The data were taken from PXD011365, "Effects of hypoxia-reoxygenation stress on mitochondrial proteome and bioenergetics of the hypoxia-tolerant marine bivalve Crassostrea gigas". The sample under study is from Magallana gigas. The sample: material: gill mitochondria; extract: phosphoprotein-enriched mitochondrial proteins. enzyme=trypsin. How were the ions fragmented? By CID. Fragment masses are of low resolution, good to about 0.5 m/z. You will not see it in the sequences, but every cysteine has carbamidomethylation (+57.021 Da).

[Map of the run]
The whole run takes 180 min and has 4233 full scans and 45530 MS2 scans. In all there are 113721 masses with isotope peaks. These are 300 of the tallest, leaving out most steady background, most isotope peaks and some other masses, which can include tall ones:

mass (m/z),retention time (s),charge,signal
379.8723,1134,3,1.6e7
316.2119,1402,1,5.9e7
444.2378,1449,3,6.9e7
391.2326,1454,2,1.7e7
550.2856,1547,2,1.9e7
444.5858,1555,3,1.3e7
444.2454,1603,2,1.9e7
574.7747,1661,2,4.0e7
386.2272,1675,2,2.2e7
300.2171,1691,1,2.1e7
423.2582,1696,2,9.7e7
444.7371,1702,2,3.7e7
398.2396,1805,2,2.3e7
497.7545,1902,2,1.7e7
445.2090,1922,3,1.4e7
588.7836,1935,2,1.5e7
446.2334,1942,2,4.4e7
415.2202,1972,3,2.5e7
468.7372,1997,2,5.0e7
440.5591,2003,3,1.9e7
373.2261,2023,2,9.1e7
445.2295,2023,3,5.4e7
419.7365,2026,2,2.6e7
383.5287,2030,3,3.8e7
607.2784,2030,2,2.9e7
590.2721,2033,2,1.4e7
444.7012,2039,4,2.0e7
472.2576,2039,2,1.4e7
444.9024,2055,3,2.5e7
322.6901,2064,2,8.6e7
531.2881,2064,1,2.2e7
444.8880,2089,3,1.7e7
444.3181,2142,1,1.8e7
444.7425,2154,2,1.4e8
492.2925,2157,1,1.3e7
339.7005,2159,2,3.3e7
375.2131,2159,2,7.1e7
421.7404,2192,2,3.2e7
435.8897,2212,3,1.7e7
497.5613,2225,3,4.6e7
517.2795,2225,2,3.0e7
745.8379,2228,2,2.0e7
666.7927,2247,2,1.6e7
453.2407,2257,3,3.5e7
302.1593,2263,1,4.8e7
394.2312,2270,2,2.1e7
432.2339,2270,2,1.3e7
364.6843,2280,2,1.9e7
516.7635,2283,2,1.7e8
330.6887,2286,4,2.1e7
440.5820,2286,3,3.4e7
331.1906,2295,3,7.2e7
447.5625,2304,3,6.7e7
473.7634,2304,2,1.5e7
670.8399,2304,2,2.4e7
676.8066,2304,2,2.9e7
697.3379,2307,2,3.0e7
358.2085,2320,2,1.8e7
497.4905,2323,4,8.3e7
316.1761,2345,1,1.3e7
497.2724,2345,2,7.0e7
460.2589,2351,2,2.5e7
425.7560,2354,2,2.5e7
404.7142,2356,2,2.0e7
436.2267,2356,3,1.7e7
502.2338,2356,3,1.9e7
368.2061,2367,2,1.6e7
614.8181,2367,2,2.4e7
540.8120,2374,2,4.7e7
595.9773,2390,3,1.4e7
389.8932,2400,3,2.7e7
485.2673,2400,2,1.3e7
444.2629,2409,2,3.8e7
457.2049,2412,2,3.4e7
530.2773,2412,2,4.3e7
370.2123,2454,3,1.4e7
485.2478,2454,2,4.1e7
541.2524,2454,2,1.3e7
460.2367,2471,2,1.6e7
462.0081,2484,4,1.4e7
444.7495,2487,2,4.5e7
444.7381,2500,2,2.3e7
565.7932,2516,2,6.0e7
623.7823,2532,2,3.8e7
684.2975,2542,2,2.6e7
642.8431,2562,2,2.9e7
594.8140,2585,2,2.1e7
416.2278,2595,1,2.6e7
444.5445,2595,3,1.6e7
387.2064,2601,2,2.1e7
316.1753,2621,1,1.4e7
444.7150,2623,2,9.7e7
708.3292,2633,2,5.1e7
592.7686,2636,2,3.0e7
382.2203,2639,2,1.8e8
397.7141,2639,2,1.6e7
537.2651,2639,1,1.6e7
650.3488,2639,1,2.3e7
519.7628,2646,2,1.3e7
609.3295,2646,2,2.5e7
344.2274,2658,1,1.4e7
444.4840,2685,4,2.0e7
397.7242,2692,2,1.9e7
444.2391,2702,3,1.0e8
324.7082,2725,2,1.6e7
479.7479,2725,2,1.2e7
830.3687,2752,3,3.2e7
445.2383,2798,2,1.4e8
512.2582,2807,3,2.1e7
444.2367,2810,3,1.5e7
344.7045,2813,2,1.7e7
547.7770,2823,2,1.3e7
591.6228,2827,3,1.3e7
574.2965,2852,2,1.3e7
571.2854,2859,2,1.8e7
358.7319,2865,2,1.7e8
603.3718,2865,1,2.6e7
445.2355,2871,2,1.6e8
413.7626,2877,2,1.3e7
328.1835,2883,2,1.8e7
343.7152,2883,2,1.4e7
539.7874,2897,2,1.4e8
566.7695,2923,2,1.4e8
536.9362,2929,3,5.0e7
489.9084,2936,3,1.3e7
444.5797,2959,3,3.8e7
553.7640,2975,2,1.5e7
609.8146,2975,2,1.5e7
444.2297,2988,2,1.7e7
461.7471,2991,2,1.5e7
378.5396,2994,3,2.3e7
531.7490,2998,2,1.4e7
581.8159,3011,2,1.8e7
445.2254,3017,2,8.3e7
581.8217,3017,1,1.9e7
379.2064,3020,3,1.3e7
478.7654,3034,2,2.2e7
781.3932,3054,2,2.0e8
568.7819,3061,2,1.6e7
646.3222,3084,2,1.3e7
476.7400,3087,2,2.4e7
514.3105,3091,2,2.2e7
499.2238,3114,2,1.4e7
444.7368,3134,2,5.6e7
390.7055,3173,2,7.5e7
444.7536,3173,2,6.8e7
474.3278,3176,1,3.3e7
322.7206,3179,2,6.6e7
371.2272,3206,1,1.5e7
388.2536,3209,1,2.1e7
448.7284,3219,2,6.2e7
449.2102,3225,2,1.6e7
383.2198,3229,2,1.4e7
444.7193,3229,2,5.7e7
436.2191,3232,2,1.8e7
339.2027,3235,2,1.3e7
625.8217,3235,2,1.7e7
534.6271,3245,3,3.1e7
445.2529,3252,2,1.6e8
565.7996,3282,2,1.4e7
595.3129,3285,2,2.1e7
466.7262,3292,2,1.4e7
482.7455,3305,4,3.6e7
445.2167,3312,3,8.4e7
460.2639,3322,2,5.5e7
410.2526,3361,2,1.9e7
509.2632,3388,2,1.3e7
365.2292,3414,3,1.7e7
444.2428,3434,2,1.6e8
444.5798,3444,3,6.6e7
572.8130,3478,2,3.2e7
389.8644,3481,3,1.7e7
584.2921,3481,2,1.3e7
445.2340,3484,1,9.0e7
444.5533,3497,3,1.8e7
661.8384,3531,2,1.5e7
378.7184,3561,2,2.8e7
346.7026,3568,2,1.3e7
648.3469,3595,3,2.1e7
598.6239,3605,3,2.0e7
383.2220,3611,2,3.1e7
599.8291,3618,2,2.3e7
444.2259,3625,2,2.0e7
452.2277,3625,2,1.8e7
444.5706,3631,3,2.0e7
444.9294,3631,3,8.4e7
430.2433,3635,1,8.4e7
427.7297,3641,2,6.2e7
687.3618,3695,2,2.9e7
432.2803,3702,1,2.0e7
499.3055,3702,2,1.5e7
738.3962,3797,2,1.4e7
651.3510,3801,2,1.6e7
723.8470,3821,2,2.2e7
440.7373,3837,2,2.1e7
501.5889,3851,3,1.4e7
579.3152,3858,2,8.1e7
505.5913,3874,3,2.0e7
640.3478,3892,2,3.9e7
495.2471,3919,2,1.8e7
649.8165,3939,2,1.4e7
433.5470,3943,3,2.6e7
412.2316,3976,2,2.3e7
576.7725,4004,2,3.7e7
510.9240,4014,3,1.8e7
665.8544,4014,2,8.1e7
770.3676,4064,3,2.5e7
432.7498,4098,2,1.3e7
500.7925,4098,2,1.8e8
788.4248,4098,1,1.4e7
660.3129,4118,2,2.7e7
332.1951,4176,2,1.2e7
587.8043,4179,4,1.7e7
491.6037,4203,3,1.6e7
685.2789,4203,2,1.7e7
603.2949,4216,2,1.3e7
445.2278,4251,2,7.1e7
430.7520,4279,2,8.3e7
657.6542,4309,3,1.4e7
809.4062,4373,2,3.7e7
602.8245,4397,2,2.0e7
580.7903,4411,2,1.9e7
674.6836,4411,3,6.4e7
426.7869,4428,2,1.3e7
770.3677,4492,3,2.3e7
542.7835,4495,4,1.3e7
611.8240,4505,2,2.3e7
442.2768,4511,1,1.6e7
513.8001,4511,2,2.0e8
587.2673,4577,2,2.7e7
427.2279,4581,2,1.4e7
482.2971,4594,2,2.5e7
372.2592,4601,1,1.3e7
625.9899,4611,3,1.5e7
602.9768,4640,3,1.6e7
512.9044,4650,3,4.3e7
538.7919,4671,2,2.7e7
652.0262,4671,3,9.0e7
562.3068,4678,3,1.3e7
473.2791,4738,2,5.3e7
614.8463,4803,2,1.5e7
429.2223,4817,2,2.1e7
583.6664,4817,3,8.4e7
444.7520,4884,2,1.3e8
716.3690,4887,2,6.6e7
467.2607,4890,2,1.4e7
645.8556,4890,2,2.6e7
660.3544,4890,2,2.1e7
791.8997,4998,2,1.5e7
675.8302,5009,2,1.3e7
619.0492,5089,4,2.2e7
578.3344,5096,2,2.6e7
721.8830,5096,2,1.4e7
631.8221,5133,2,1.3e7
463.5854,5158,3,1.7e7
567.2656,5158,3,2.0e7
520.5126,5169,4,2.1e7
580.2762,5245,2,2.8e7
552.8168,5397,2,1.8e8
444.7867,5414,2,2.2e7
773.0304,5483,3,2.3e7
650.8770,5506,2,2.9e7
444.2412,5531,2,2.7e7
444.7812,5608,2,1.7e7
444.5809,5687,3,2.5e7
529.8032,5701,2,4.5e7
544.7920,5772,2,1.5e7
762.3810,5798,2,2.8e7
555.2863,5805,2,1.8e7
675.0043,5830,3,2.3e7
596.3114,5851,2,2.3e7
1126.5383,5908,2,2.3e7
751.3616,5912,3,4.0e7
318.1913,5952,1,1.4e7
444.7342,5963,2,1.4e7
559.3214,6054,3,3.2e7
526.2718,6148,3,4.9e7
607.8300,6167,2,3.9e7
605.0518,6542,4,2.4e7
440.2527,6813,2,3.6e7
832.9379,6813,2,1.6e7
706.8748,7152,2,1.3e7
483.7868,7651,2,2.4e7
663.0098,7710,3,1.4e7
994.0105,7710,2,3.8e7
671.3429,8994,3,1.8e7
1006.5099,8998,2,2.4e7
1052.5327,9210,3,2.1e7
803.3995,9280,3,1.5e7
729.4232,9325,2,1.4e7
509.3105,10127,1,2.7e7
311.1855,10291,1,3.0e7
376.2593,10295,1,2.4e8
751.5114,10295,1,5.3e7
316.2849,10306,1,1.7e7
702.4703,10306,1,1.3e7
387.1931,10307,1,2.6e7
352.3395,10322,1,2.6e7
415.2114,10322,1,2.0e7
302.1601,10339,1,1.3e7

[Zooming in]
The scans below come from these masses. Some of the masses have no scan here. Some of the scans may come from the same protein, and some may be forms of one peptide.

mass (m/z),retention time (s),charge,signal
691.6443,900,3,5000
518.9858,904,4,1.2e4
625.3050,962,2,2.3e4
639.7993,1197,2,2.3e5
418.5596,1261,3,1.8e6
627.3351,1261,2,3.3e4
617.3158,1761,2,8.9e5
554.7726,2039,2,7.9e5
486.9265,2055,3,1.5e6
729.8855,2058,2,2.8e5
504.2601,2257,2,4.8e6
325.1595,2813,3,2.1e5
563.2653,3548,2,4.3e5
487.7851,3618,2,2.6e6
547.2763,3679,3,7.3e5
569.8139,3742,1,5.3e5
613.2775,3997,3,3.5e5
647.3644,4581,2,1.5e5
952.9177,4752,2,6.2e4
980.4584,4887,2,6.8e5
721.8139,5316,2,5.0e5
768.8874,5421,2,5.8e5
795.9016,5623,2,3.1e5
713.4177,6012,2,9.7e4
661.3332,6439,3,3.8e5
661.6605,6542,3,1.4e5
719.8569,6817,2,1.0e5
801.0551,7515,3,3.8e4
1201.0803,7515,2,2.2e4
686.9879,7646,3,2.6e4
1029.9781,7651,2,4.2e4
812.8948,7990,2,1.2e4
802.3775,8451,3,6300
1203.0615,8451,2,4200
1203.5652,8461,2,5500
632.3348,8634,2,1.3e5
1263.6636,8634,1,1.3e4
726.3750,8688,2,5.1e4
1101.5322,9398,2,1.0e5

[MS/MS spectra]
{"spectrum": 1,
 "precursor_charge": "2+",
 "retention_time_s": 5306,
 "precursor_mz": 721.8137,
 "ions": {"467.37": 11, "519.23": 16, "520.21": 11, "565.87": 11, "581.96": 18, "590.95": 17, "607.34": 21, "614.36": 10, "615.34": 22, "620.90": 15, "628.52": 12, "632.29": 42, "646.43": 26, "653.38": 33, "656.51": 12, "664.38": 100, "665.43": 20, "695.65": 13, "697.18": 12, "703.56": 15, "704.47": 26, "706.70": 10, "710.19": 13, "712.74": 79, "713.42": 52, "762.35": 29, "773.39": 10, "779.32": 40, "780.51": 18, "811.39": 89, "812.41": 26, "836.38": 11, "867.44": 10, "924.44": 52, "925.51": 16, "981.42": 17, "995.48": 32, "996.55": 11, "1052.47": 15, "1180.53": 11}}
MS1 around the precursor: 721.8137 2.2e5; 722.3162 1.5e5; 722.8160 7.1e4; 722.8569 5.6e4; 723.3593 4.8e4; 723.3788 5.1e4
Assigned peaks:
520.21 y4
607.34 y5
664.38 y6
811.39 y7
924.44 y8
995.48 y9
620.90 y11++
519.23 b5
632.29 b6
779.32 b7
836.38 b8
614.36 b6-H2O
615.34 b6-NH3
762.35 b7-NH3
712.74 precursor-H2O++
665.43 y6 13C
780.51 b7 13C
812.41 y7 13C
925.51 y8 13C
996.55 y9 13C
Candidate peptides:
- DSNMALFGSDTER | 0.99

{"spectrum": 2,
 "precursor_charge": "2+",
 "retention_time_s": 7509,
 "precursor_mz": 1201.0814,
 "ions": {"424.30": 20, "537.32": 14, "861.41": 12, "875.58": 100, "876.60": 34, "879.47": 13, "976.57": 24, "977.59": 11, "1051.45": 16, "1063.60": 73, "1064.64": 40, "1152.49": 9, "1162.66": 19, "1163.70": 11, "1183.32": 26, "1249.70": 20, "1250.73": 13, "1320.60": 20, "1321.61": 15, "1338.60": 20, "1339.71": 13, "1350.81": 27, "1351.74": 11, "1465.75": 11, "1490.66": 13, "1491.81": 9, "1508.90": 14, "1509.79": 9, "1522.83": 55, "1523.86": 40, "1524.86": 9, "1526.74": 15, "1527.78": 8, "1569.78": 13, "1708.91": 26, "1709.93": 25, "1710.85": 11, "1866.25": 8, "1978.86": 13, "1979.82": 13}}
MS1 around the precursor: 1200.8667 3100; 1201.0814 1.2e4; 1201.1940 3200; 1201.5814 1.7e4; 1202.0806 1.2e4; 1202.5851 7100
Assigned peaks:
424.30 y4
537.32 y5
875.58 y8
976.57 y9
1063.60 y10
1162.66 y11
1249.70 y12
1350.81 y13
1465.75 y14
1522.83 y15
1708.91 y16
879.47 b8
1051.45 b10
1152.49 b11
1338.60 b13
1526.74 b15
861.41 b8-H2O
1320.60 b13-H2O
876.60 y8 13C
977.59 y9 13C
1064.64 y10 13C
1163.70 y11 13C
1250.73 y12 13C
1321.61 b13-H2O 13C
1339.71 b13 13C
1351.74 y13 13C
1523.86 y15 13C
1527.78 b15 13C
1709.93 y16 13C
Candidate peptides:
- IGCASGFWGDTSVSTPQLIYGGK | 0.99

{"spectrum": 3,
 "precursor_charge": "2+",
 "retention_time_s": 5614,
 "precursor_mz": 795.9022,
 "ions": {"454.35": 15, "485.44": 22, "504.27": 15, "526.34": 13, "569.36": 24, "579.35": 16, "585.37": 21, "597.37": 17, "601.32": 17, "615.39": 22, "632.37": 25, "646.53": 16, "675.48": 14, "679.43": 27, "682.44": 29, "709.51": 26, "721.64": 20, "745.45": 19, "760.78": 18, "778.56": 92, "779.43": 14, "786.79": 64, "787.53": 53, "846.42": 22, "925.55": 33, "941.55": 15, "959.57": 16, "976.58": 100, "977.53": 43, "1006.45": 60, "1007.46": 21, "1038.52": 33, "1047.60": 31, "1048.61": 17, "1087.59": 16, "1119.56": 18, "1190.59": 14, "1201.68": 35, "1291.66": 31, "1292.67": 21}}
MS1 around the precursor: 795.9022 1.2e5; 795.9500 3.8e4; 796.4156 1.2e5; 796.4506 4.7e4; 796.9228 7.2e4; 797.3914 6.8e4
Assigned peaks:
504.27 y4
632.37 y5
745.45 y6
1006.45 y8
1119.56 y9
1190.59 y10
1291.66 y11
646.53 y11++
585.37 b5
959.57 b8
1087.59 b9
615.39 y5-NH3
454.35 b4-H2O
941.55 b8-H2O
846.42 y7 or b7
786.79 precursor-H2O++
1007.46 y8 13C
1292.67 y11 13C
Candidate peptides:
- WLTAICTLQENKN | 0.99

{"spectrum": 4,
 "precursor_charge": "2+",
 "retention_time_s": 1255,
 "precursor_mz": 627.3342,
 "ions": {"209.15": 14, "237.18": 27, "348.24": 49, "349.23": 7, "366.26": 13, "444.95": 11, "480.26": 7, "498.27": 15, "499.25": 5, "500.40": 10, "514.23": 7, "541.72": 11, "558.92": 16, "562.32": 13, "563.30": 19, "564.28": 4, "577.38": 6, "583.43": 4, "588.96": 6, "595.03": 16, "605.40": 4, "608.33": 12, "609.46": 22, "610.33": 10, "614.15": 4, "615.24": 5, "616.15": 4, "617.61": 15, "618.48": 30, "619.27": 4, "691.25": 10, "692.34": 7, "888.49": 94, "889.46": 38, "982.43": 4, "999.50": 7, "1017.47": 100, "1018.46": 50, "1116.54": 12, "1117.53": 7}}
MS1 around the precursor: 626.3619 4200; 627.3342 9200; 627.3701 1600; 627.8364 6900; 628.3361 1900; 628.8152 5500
Assigned peaks:
563.30 y4
888.49 y7
444.95 y7++
1017.47 y8
1116.54 y9
558.92 y9++
237.18 b2
366.26 b3
562.32 b5
691.25 b6
982.43 b8
999.50 y8-H2O
500.40 y8-H2O++
348.24 b3-H2O
209.15 a2
618.48 precursor-H2O++
564.28 y4 13C
889.46 y7 13C
1018.46 y8 13C
1117.53 y9 13C
Candidate peptides:
- HVEPVEYKPR | 0.99

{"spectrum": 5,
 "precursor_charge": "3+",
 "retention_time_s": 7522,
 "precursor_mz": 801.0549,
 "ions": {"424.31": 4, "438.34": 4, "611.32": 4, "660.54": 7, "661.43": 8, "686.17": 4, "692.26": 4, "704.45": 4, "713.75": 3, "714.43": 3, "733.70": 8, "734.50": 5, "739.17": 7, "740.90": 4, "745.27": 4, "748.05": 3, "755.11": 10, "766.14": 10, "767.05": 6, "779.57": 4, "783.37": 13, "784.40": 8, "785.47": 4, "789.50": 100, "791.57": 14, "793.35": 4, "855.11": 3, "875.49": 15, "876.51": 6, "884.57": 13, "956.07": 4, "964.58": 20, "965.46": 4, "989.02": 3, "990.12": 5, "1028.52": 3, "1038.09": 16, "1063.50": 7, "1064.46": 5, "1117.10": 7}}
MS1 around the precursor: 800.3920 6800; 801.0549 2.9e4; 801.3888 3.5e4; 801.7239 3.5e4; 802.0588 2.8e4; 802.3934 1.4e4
Same neutral mass as scan 2, at another charge and at about the same time. Shared peaks include scan 2's y4, y8 and y10.
Assigned peaks:
424.31 y4
875.49 y8
1063.50 y10
855.11 y16++
755.11 b15-H2O++
1064.46 y10 13C
Candidate peptides:
- IGCASGFWGDTSVSTPQLIYGGK | 0.60
- something unlisted | 0.40

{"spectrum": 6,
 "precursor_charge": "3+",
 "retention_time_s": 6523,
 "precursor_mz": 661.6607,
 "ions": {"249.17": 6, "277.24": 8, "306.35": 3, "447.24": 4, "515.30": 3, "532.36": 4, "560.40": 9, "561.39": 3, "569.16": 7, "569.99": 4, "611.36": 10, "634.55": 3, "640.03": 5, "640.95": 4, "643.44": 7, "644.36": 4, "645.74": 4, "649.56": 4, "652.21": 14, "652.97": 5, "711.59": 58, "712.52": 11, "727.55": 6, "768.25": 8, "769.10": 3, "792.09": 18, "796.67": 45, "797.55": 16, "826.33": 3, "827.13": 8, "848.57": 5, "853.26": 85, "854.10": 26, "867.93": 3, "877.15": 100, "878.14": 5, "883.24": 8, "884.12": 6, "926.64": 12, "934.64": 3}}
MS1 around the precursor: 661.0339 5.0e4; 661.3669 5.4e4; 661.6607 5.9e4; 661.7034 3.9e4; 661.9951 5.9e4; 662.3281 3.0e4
Assigned peaks:
611.36 y5
306.35 y5++
727.55 y13++
848.57 y15++
877.15 y16++
926.64 y17++
792.09 y14++ or b15-H2O++
Candidate peptides:
- MVGLEDTVLEN(deam)GIPMHAR | 0.75
- something unlisted | 0.25

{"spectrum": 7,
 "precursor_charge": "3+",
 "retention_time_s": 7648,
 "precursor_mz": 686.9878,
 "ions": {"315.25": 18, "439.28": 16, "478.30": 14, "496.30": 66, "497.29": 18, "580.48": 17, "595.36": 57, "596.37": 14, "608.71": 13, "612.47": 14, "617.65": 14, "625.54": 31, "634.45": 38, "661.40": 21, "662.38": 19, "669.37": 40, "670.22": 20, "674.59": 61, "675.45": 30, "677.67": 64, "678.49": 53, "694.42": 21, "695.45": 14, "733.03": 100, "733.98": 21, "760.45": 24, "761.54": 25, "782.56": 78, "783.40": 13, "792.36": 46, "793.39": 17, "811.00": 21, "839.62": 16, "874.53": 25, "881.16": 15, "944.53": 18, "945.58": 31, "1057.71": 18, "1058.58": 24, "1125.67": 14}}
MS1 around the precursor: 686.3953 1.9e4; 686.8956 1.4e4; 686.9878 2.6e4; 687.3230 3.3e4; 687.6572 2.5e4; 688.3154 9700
Assigned peaks:
439.28 y3
496.30 y4
595.36 y5
694.42 y6
634.45 y11++
792.36 b6
617.65 b10++
733.03 b12++
782.56 b13++
478.30 y4-H2O
661.40 b5-H2O
674.59 b11-H2O++
811.00 b14++ or y14-H2O++
497.29 y4 13C
596.37 y5 13C
793.39 b6 13C
Candidate peptides:
- CFIEEIPDETMVVGTYR | 0.90

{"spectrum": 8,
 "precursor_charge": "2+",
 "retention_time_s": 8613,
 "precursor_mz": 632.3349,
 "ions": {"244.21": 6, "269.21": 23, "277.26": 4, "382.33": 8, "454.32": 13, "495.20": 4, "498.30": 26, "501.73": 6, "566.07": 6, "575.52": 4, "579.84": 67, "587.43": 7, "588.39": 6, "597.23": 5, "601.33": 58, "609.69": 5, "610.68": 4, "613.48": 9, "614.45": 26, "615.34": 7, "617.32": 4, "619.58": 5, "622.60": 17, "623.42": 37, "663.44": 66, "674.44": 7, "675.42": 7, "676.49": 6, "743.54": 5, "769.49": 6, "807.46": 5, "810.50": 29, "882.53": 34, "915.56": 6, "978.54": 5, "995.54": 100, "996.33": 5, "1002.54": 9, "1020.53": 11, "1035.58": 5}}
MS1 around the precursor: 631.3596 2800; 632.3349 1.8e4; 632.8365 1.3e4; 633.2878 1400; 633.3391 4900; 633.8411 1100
Assigned peaks:
269.21 y2
382.33 y3
495.20 y4
663.44 y6
810.50 y7
1020.53 y9
244.21 b2
454.32 b4
601.33 b5
769.49 b7
882.53 b8
995.54 b9
1002.54 y9-H2O
978.54 b9-NH3
623.42 precursor-H2O++
Candidate peptides:
- NEPIFPALIYS | 0.99

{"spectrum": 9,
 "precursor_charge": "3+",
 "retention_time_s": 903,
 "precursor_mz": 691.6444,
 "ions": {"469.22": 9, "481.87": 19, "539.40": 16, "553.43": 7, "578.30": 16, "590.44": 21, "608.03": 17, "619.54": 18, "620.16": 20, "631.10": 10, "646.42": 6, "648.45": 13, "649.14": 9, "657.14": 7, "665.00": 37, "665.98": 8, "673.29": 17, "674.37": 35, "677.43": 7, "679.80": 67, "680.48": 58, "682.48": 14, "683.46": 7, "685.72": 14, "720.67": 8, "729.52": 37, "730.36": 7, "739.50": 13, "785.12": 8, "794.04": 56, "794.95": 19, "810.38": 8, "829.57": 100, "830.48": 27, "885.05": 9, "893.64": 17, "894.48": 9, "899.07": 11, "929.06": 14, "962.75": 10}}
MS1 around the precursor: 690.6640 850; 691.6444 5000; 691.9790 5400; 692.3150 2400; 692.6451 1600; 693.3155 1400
Assigned peaks:
578.30 y5
677.43 y6
481.87 y8++
539.40 y9++
608.03 y10++
665.00 y11++
729.52 y12++
794.04 y13++
829.57 y14++
553.43 y14+++
893.64 y15++
929.06 y16++
469.22 b5-H2O
739.50 b13-H2O++
685.72 precursor-H2O+++
Candidate peptides:
- ESAQAEENHDREVSTQSR | 0.99

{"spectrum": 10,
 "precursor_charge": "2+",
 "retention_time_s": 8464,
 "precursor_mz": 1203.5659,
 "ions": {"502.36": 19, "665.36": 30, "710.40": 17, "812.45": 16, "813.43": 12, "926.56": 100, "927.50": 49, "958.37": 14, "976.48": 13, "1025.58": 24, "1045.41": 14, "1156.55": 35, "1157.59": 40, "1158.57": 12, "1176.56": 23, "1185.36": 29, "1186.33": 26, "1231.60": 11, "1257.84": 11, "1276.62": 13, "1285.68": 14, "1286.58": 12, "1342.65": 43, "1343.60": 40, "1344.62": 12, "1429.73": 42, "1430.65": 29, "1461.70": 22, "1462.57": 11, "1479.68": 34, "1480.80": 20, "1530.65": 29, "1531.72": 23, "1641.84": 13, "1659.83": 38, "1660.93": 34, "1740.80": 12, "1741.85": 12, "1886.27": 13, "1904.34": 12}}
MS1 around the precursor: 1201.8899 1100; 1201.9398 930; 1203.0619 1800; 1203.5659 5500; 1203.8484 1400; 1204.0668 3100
Assigned peaks:
502.36 y4
665.36 y5
812.45 y6
926.56 y7
1025.58 y8
1156.55 y9
1285.68 y10
1342.65 y11
1429.73 y12
1530.65 y13
1659.83 y14
976.48 b9
1479.68 b14
1740.80 b16
1641.84 y14-H2O
958.37 b9-H2O
1231.60 b12-H2O
1461.70 b14-H2O
1045.41 b10-H2O or y18++
927.50 y7 13C
1286.58 y10 13C
1343.60 y11 13C
1430.65 y12 13C
1462.57 b14-H2O 13C
1480.80 b14 13C
1531.72 y13 13C
1660.93 y14 13C
Candidate peptides:
- TTIDESVETSGEMVNFYNQLK with an M+1 precursor | 0.99

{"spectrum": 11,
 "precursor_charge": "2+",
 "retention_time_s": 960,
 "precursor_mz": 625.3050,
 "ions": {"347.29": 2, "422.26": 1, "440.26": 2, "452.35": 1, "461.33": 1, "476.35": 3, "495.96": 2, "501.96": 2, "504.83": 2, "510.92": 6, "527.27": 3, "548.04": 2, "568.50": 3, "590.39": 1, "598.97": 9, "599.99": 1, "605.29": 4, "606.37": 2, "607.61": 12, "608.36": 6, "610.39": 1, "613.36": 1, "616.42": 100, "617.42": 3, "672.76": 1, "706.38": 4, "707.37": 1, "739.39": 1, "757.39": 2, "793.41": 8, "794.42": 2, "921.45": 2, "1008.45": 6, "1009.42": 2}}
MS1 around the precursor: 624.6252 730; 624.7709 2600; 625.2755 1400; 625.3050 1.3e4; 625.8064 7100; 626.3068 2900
Assigned peaks:
476.35 y4
605.29 y5
706.38 y6
793.41 y7
1008.45 y9
504.83 y9++
495.96 y9-H2O++
440.26 b4-NH3
527.27 b5-NH3
757.39 b7-NH3
616.42 precursor-H2O++
606.37 y5 13C
707.37 y6 13C
794.42 y7 13C
1009.42 y9 13C
Candidate peptides:
- QLSQSTEETAR | 0.99

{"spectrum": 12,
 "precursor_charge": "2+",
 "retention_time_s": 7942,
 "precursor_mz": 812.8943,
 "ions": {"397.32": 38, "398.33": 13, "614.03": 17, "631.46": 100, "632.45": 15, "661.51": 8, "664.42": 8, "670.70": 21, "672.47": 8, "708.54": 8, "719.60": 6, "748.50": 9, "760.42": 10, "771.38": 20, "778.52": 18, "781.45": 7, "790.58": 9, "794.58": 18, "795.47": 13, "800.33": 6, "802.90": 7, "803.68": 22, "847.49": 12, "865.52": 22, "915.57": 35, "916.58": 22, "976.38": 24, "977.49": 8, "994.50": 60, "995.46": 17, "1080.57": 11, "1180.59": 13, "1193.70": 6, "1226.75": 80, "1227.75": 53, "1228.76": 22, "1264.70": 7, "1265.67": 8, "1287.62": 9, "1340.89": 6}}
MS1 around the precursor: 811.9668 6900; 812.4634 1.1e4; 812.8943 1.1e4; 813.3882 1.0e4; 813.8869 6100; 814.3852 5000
Assigned peaks:
631.46 y5
778.52 y6
865.52 y7
1180.59 y9
760.42 b6
847.49 b7
1287.62 b11
994.50 y8 or b8
632.45 y5 13C
Candidate peptides:
- AMELWESFPPVYR | 0.99

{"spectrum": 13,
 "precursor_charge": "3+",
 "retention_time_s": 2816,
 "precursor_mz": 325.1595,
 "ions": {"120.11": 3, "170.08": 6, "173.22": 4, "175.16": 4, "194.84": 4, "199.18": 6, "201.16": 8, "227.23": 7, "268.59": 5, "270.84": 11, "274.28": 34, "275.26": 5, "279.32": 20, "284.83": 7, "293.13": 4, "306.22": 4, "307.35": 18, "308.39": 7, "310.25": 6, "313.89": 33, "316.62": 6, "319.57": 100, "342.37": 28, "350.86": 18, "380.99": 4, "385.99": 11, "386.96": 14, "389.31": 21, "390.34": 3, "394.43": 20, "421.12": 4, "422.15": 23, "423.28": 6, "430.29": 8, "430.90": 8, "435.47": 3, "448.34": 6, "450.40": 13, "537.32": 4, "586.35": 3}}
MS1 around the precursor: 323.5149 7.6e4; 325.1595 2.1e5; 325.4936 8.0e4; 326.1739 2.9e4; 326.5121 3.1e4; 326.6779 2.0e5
Assigned peaks:
175.16 y1
274.28 y2
389.31 y3
394.43 y6++
293.13 b4++
350.86 b5++
306.22 b2-H2O
421.12 b3-NH3
319.57 precursor-H2O+++
120.11 Imm-F
390.34 y3 13C
Candidate peptides:
- WHNFDVR | 0.99

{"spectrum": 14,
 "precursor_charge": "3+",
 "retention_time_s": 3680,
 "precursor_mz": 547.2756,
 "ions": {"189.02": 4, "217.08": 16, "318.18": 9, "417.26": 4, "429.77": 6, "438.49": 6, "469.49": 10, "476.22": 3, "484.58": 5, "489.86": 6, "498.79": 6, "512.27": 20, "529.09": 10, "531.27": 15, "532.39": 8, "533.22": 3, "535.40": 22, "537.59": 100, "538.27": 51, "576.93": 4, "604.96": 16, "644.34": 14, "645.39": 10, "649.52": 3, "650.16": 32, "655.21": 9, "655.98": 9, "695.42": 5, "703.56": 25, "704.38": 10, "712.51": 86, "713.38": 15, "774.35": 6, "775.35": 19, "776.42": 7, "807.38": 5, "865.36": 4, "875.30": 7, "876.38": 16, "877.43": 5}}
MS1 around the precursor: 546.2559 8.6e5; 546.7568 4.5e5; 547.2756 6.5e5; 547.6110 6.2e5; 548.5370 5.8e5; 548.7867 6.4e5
Assigned peaks:
531.27 y5
644.34 y6
807.38 y7
604.96 y11++
655.21 y12++
712.51 y13++
217.08 b2
417.26 b8++
498.79 b9++
703.56 y13-H2O++
489.86 b9-H2O++
189.02 a2
Candidate peptides:
- SENTGSKEYIDGLVK | 0.99

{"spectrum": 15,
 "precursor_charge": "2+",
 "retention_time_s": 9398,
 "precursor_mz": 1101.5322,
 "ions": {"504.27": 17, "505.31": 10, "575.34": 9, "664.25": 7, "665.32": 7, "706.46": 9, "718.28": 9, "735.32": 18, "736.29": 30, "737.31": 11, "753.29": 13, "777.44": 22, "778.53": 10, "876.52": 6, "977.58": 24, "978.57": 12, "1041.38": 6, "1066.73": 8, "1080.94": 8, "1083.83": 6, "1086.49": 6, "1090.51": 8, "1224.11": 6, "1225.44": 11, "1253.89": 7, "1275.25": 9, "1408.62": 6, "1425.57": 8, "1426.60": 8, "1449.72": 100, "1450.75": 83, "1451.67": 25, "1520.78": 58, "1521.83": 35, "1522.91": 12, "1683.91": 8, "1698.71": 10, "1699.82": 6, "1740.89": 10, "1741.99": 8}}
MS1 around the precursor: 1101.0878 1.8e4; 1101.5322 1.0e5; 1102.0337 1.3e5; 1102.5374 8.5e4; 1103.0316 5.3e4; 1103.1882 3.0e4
Assigned peaks:
504.27 y4
575.34 y5
706.46 y6
777.44 y7
876.52 y8
977.58 y9
1090.51 y10
1449.72 y13
1520.78 y14
1683.91 y15
1740.89 y16
753.29 b7
1225.44 b11
1425.57 b13
1698.71 b16
664.25 b6-H2O
665.32 b6-NH3
735.32 b7-H2O
736.29 b7-NH3
1408.62 b13-NH3
737.31 b7-NH3 13C
778.53 y7 13C
978.57 y9 13C
1426.60 b13 13C
1450.75 y13 13C
1521.83 y14 13C
1699.82 b16 13C
1741.99 y16 13C
Candidate peptides:
- NSEMGYAPDFITVAMAPFIK | 0.99

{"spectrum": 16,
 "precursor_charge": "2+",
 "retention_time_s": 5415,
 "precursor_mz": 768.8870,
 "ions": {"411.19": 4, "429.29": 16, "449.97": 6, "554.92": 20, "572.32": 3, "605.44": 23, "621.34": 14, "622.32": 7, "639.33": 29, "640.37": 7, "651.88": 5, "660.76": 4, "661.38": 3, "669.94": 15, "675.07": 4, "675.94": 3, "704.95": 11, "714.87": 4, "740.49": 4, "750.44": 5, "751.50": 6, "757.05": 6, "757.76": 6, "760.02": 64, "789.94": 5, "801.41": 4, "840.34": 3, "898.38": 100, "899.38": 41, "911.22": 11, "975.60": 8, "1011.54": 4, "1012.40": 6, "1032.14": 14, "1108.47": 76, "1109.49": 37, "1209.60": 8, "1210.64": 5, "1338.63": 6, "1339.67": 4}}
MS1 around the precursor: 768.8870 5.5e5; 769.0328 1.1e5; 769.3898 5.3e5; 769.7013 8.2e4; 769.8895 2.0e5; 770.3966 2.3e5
Assigned peaks:
572.32 y4
801.41 y7
898.38 y8
1011.54 y9
1108.47 y10
554.92 y10++
1209.60 y11
605.44 y11++
1338.63 y12
669.94 y12++
429.29 b4
639.33 b6
660.76 y12-H2O++
411.19 b4-H2O
621.34 b6-H2O
760.02 precursor-H2O++
640.37 b6 13C
899.38 y8 13C
1109.49 y10 13C
1210.64 y11 13C
1339.67 y12 13C
Candidate peptides:
- VVETPLPGGDYSFR | 0.99

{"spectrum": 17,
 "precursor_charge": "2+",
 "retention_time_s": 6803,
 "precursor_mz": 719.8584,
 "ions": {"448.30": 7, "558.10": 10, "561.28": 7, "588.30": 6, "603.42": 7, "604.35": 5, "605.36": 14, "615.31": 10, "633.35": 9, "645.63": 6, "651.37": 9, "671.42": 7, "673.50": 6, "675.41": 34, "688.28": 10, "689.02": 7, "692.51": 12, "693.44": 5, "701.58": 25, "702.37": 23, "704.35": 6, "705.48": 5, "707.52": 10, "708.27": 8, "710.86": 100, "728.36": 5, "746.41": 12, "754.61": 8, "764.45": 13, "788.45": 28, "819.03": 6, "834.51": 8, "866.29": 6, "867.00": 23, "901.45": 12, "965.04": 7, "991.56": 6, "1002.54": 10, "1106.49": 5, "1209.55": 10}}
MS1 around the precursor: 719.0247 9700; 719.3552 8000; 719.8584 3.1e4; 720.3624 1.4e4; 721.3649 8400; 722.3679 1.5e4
Assigned peaks:
448.30 y4
561.28 y5
675.41 y6
788.45 y7
901.45 y8
1002.54 y9
651.37 b6
764.45 b7
991.56 b9
1106.49 b10
633.35 b6-H2O
746.41 b7-H2O
710.86 precursor-H2O++
Candidate peptides:
- SDSFTLINLDGTR | 0.90

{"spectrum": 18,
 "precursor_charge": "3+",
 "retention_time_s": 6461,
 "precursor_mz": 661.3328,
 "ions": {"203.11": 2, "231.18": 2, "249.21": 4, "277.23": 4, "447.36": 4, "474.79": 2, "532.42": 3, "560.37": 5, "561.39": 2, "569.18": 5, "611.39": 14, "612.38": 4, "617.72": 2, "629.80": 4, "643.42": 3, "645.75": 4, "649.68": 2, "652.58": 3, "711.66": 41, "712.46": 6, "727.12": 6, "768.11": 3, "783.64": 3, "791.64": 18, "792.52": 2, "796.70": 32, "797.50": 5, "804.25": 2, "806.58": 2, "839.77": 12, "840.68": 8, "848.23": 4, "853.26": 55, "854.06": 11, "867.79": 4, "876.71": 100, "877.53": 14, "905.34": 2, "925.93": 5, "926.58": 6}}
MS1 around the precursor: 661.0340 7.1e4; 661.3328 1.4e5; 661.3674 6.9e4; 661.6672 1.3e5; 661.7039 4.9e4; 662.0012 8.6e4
Assigned peaks:
611.39 y5
727.12 y13++
848.23 y15++
876.71 y16++
925.93 y17++
231.18 b2
629.80 b12++
839.77 y15-NH3++
203.11 a2
791.64 y14++ or b15-H2O++
612.38 y5 13C
Candidate peptides:
- MVGLEDTVLENGIPMHAR | 0.90

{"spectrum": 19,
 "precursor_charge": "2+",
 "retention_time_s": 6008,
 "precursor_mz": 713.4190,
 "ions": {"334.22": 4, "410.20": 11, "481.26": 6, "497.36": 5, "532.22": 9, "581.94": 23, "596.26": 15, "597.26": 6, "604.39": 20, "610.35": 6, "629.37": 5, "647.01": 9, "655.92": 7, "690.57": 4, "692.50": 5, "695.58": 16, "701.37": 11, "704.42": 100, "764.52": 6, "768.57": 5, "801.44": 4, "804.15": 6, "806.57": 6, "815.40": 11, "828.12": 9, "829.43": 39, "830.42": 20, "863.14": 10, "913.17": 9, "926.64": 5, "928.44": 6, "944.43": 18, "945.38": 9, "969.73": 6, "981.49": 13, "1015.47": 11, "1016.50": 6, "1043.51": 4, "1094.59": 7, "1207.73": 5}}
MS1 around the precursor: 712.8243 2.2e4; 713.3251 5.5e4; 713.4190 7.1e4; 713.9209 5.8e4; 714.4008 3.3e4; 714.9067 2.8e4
Assigned peaks:
701.37 y5
829.43 y6
944.43 y7
1043.51 y8
926.64 y7-H2O
1094.59 a9
704.42 precursor-H2O++
830.42 y6 13C
945.38 y7 13C
Candidate peptides:
- LRIVDKLFHER | 0.90

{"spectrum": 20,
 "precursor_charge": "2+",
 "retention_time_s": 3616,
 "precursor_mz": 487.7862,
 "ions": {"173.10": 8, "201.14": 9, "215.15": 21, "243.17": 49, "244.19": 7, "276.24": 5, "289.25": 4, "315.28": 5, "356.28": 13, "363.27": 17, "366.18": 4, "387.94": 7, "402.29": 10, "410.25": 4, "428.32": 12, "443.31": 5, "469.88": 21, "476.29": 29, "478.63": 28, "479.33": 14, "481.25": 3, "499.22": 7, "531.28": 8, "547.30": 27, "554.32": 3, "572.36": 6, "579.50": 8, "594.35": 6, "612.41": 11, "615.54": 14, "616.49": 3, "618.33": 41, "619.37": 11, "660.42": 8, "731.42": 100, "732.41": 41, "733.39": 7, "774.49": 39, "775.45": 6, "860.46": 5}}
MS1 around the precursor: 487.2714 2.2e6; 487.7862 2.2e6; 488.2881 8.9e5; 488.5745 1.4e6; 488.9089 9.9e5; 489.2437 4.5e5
Assigned peaks:
276.24 y2
363.27 y3
476.29 y4
547.30 y5
660.42 y6
774.49 y7
387.94 y7++
201.14 b2
315.28 b3
428.32 b4
499.22 b5
612.41 b6
410.25 b4-H2O
481.25 b5-H2O
594.35 b6-H2O
173.10 a2
478.63 precursor-H2O++
775.45 y7 13C
Candidate peptides:
- SINLALSTR | 0.99

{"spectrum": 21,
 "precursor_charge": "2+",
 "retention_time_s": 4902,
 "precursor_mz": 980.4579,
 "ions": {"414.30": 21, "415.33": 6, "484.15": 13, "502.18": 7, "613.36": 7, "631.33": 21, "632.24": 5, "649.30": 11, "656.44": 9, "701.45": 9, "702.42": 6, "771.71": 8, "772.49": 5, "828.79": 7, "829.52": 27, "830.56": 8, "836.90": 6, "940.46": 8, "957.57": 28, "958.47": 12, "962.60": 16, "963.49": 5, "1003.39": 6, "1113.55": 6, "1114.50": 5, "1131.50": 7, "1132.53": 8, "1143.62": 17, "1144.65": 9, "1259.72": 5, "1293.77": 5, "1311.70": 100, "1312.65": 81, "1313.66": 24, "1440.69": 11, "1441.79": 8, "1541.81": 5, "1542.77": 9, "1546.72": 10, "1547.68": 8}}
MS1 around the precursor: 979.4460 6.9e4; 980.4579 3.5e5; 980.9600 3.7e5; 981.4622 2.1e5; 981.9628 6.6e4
Assigned peaks:
414.30 y4
701.45 y7
772.49 y8
829.52 y9
957.57 y10
1143.62 y11
1311.70 y13
656.44 y13++
1440.69 y14
1541.81 y15
771.71 y15++
836.90 y16++
649.30 b6
1003.39 b9
1131.50 b10
1259.72 b12
1546.72 b15
940.46 y10-NH3
1293.77 y13-H2O
502.18 b5-H2O
631.33 b6-H2O
1113.55 b10-H2O
830.56 y9 13C
958.47 y10 13C
1144.65 y11 13C
1312.65 y13 13C
1441.79 y14 13C
1547.68 b15 13C
Candidate peptides:
- ESAMTEPAWQGAGTEPGLK | 0.99

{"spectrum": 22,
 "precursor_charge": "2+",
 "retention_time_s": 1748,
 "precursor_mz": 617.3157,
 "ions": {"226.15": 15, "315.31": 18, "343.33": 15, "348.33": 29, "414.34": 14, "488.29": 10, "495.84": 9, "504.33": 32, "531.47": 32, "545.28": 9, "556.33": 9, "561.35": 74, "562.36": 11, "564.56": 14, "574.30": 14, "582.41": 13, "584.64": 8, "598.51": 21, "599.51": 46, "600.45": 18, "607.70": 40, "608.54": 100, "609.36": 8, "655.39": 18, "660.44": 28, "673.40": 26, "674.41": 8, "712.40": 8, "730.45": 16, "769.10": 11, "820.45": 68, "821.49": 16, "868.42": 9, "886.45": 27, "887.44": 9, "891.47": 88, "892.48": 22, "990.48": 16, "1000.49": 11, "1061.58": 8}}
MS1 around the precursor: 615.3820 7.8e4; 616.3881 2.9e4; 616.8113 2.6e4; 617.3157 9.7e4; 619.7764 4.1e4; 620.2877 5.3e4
Assigned peaks:
348.33 y3
504.33 y5
561.35 y6
660.44 y7
820.45 y8
891.47 y9
990.48 y10
495.84 y10++
1061.58 y11
531.47 y11++
343.33 b4
414.34 b5
574.30 b6
673.40 b7
730.45 b8
886.45 b10
1000.49 b11
226.15 b3-H2O
556.33 b6-H2O
655.39 b7-H2O
712.40 b8-H2O
868.42 b10-H2O
315.31 a4
608.54 precursor-H2O++
562.36 y6 13C
674.41 b7 13C
821.49 y8 13C
887.44 b10 13C
892.48 y9 13C
Candidate peptides:
- ATAVACVGGVNSK | 0.99

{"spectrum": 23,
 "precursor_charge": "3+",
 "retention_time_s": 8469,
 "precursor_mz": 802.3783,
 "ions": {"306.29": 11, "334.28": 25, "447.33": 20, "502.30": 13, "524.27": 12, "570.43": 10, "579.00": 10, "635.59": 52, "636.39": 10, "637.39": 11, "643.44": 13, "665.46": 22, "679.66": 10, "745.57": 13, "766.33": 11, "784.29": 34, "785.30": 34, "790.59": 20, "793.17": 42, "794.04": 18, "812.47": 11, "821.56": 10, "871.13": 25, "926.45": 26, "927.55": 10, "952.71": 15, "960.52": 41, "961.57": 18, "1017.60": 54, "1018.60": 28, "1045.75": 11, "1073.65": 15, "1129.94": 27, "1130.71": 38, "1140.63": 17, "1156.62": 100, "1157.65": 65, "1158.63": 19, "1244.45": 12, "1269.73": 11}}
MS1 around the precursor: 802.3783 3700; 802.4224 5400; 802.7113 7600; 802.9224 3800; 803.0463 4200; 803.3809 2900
Assigned peaks:
502.30 y4
665.46 y5
812.47 y6
926.45 y7
1156.62 y9
579.00 y9++
643.44 y10++
766.33 y13++
1045.75 y18++
952.71 b17++
1073.65 b19++
1129.94 b20++
821.56 y14-H2O++
871.13 b16++ or y15-H2O++
927.55 y7 13C
1157.65 y9 13C
Candidate peptides:
- TTIDESVETSGEMVNFYNQLK | 0.90

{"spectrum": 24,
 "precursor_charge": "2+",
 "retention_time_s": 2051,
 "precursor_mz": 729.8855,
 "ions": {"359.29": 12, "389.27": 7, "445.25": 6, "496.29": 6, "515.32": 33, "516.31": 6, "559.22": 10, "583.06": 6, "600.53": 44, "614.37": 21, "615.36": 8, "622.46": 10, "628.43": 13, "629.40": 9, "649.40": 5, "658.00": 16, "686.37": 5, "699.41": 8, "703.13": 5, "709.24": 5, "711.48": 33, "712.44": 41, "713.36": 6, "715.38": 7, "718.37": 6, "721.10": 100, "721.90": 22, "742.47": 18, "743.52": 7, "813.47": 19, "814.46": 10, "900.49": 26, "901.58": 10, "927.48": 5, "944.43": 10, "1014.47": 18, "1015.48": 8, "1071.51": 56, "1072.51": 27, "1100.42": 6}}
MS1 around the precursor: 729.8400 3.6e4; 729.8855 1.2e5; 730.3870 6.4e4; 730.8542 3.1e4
Assigned peaks:
359.29 y3
515.32 y5
628.43 y6
742.47 y7
813.47 y8
900.49 y9
1014.47 y10
1071.51 y11
600.53 y12++
658.00 y13++
686.37 y14++
445.25 b5
559.22 b6
944.43 b10
1100.42 b12
927.48 b10-NH3
721.10 precursor-H2O++
516.31 y5 13C
743.52 y7 13C
814.46 y8 13C
901.58 y9 13C
1015.48 y10 13C
1072.51 y11 13C
Candidate peptides:
- SGDKGNSANIGVIAR | 0.99

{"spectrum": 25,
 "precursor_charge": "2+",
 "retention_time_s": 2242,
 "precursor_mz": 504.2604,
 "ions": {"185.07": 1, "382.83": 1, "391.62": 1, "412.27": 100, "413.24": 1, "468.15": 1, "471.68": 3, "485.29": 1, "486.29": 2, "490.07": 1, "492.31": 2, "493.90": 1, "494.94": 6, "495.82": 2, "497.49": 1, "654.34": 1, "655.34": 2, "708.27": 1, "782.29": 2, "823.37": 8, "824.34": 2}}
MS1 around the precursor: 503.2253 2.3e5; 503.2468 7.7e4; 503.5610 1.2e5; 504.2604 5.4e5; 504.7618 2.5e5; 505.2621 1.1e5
Assigned peaks:
492.31 y4
823.37 y7
412.27 y7++
824.34 y7 13C
Candidate peptides:
- ALPAYSETR | 0.90

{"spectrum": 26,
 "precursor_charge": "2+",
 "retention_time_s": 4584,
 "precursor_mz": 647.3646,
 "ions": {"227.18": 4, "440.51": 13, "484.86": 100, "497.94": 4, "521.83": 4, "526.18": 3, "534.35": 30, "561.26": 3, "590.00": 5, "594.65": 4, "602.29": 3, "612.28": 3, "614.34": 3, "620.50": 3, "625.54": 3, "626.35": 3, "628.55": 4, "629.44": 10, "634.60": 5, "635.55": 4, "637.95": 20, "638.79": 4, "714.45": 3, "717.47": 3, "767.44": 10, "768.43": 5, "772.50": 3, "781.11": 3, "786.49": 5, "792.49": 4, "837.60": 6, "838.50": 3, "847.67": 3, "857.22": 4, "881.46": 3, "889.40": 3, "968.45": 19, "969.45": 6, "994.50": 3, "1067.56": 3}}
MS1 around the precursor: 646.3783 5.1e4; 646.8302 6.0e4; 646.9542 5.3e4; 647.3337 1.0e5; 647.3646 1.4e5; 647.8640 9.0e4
Assigned peaks:
614.34 y5
968.45 y8
484.86 y8++
1067.56 y9
534.35 y9++
227.18 b2
637.95 precursor-H2O++
969.45 y8 13C
Candidate peptides:
- LLVPPCPEQLK | 0.40
- something unlisted | 0.60

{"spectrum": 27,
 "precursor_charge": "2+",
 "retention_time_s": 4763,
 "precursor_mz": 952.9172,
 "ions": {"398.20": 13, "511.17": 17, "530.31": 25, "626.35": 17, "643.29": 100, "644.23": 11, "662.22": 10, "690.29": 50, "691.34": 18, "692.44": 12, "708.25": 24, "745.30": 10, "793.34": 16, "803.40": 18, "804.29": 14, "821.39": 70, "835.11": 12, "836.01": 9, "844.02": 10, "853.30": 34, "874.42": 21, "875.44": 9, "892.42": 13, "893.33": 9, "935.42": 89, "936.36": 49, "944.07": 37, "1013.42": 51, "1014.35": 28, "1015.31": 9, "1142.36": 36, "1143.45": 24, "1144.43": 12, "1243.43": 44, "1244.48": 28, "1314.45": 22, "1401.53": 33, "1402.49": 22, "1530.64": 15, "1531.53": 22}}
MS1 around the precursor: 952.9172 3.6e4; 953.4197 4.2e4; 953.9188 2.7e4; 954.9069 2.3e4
Assigned peaks:
530.31 y5
690.29 y6
853.30 y7
1013.42 y8
1142.36 y9
1243.43 y10
1314.45 y11
1401.53 y12
1530.64 y13
844.02 y15++
662.22 b7
892.42 b9
745.30 b8-H2O
874.42 b9-H2O
944.07 precursor-H2O++
691.34 y6 13C
875.44 b9-H2O 13C
893.33 b9 13C
1014.35 y8 13C
1143.45 y9 13C
1244.48 y10 13C
1402.49 y12 13C
Candidate peptides:
- FAGVESATECYCGNALR | 0.99

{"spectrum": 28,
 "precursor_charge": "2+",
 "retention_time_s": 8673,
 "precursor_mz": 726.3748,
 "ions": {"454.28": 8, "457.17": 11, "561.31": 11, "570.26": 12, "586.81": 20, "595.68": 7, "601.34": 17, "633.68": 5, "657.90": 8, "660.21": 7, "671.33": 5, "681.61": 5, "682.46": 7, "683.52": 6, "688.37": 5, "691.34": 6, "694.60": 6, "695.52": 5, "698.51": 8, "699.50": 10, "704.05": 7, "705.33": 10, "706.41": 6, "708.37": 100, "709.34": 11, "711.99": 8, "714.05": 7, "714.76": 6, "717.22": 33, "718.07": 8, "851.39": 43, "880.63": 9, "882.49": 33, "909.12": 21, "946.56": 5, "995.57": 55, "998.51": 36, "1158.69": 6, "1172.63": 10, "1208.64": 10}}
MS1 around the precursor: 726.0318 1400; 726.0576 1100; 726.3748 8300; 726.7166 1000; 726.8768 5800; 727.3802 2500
Relative to scan 8, the neutral mass is about 188.08 Da heavier. Recurring here: scan 8's b4, b5, b8 and b9. Moved by the same mass: that scan's y2 to 457.17 (y4 here), y3 to 570.26 (y5 here), y6 to 851.39 (y8 here), y7 to 998.51 (y9 here), y9 to 1208.64 (y11 here).
Assigned peaks:
457.17 y4
570.26 y5
851.39 y8
998.51 y9
1208.64 y11
454.28 b4
601.34 b5
882.49 b8
995.57 b9
1158.69 b10
717.22 precursor-H2O++
Candidate peptides:
- NEPIFPALIYSST | 0.99

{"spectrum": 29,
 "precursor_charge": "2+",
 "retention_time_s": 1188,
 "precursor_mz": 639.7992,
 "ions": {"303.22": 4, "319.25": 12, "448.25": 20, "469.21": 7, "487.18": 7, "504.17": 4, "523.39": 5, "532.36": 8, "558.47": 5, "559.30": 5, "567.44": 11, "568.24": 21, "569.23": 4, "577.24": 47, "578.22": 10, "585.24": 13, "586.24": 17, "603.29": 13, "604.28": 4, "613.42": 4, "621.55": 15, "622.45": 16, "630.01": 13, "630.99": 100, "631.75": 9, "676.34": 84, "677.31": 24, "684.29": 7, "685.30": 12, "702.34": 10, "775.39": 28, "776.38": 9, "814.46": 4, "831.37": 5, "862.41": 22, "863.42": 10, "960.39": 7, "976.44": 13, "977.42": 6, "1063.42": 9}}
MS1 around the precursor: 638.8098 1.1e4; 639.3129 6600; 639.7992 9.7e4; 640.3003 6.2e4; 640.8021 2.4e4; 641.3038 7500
Assigned peaks:
319.25 y3
448.25 y4
577.24 y5
676.34 y6
775.39 y7
862.41 y8
976.44 y9
1063.42 y10
532.36 y10++
568.24 y11++
303.22 b4
504.17 b6
603.29 b7
702.34 b8
831.37 b9
960.39 b10
523.39 y10-H2O++
487.18 b6-NH3
585.24 b7-H2O
586.24 b7-NH3
684.29 b8-H2O
685.30 b8-NH3
814.46 b9-NH3
630.99 precursor-H2O++
578.22 y5 13C
604.28 b7 13C
677.31 y6 13C
776.38 y7 13C
863.42 y8 13C
977.42 y9 13C
Candidate peptides:
- SGASNSVVEEGSR | 0.99

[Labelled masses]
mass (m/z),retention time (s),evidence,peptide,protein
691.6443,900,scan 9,ESAQAEENHDREVSTQSR,Presenilin (A0A8W8IBT8)
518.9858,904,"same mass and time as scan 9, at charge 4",ESAQAEENHDREVSTQSR,Presenilin (A0A8W8IBT8)
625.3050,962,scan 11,QLSQSTEETAR,Presenilin (A0A8W8IBT8)
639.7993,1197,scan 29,SGASNSVVEEGSR,Actin-modulator (A0A8W8LQ59)
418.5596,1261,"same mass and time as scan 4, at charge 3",HVEPVEYKPR,Actin-modulator (A0A8W8LQ59)
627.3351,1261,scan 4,HVEPVEYKPR,Actin-modulator (A0A8W8LQ59)
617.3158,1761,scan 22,ATAVACVGGVNSK,DUF1446 domain-containing protein (A0A8W8LBU8)
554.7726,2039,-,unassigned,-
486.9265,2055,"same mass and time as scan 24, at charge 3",SGDKGNSANIGVIAR,DUF1446 domain-containing protein (A0A8W8LBU8)
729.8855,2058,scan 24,SGDKGNSANIGVIAR,DUF1446 domain-containing protein (A0A8W8LBU8)
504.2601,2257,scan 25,ALPAYSETR,KMO
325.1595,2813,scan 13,WHNFDVR,Sodium/hydrogen exchanger 9 (K1RK09)
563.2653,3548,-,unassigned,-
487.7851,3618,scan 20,SINLALSTR,KMO
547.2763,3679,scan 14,SENTGSKEYIDGLVK,"Glutaredoxin-related protein 5, mitochondrial (A0A8W8HXS3)"
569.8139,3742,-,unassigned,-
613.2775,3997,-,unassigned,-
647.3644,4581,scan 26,LLVPPCPEQLK (only a guess),"39S ribosomal protein L1, mitochondrial (A0A8W8MFF3), if the peptide is right"
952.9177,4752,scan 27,FAGVESATECYCGNALR,Plasminogen (A0A8W8I5I6)
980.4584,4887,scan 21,ESAMTEPAWQGAGTEPGLK,Actin-modulator (A0A8W8LQ59)
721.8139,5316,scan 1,DSNMALFGSDTER,Actin-modulator (A0A8W8LQ59)
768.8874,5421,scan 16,VVETPLPGGDYSFR,DUF1446 domain-containing protein (A0A8W8LBU8)
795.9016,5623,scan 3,WLTAICTLQENKN,Calponin-homology (CH) domain-containing protein (A0A8W8MTV6)
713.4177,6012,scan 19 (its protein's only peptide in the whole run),LRIVDKLFHER,Uncharacterized protein (K1Q7X0) (rests on one peptide)
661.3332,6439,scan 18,MVGLEDTVLENGIPMHAR,KMO
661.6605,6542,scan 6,MVGLEDTVLEN(deam)GIPMHAR (uncertain),"KMO, if the peptide is right"
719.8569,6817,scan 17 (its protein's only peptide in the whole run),SDSFTLINLDGTR,UBX domain-containing protein 1 (A0A8W8M3N3) (rests on one peptide)
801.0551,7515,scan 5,IGCASGFWGDTSVSTPQLIYGGK (uncertain),"DUF1446 domain-containing protein (A0A8W8LBU8), if the peptide is right"
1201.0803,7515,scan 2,IGCASGFWGDTSVSTPQLIYGGK,DUF1446 domain-containing protein (A0A8W8LBU8)
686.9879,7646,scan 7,CFIEEIPDETMVVGTYR,GOLD domain-containing protein (A0A8W8IHB1)
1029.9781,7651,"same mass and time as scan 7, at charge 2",CFIEEIPDETMVVGTYR,GOLD domain-containing protein (A0A8W8IHB1)
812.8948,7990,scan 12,AMELWESFPPVYR,KMO
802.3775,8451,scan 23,TTIDESVETSGEMVNFYNQLK,Calponin-homology (CH) domain-containing protein (A0A8W8MTV6)
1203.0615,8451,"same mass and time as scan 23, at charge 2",TTIDESVETSGEMVNFYNQLK,Calponin-homology (CH) domain-containing protein (A0A8W8MTV6)
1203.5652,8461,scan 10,TTIDESVETSGEMVNFYNQLK with an M+1 precursor,Calponin-homology (CH) domain-containing protein (A0A8W8MTV6)
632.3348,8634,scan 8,NEPIFPALIYS,Presenilin (A0A8W8IBT8)
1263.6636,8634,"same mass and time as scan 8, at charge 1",NEPIFPALIYS,Presenilin (A0A8W8IBT8)
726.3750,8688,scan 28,NEPIFPALIYSST,Presenilin (A0A8W8IBT8)
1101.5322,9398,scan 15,NSEMGYAPDFITVAMAPFIK,DUF1446 domain-containing protein (A0A8W8LBU8)

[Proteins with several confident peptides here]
- Scans 1, 4, 21 and 29: 4 peptides of Actin-modulator (A0A8W8LQ59, Magallana gigas). These scans cover residues 14-26, 31-49, 158-167 and 232-244 of its 362 residues.
- Scans 2, 15, 16, 22 and 24: 5 peptides of DUF1446 domain-containing protein (A0A8W8LBU8, Magallana gigas). These scans cover residues 46-68, 92-111, 362-374, 520-533 and 542-556 of its 653 residues. Scan 5 may belong here too.
- Scans 3, 10 and 23: 2 peptides of Calponin-homology (CH) domain-containing protein (A0A8W8MTV6, Magallana gigas). These scans cover residues 32-52 and 115-127 of its 127 residues.
- Scans 8, 9, 11 and 28: 4 peptides of Presenilin (A0A8W8IBT8, Magallana gigas). These scans cover residues 44-61, 290-302 and 355-365 of its 489 residues.
- Scans 12, 18, 20 and 25: 4 peptides of Kynurenine 3-monooxygenase (KMO, K1Q2T3, Magallana gigas). These scans cover residues 50-58, 65-82, 339-347 and 437-449 of its 449 residues. Scan 6 may belong here too.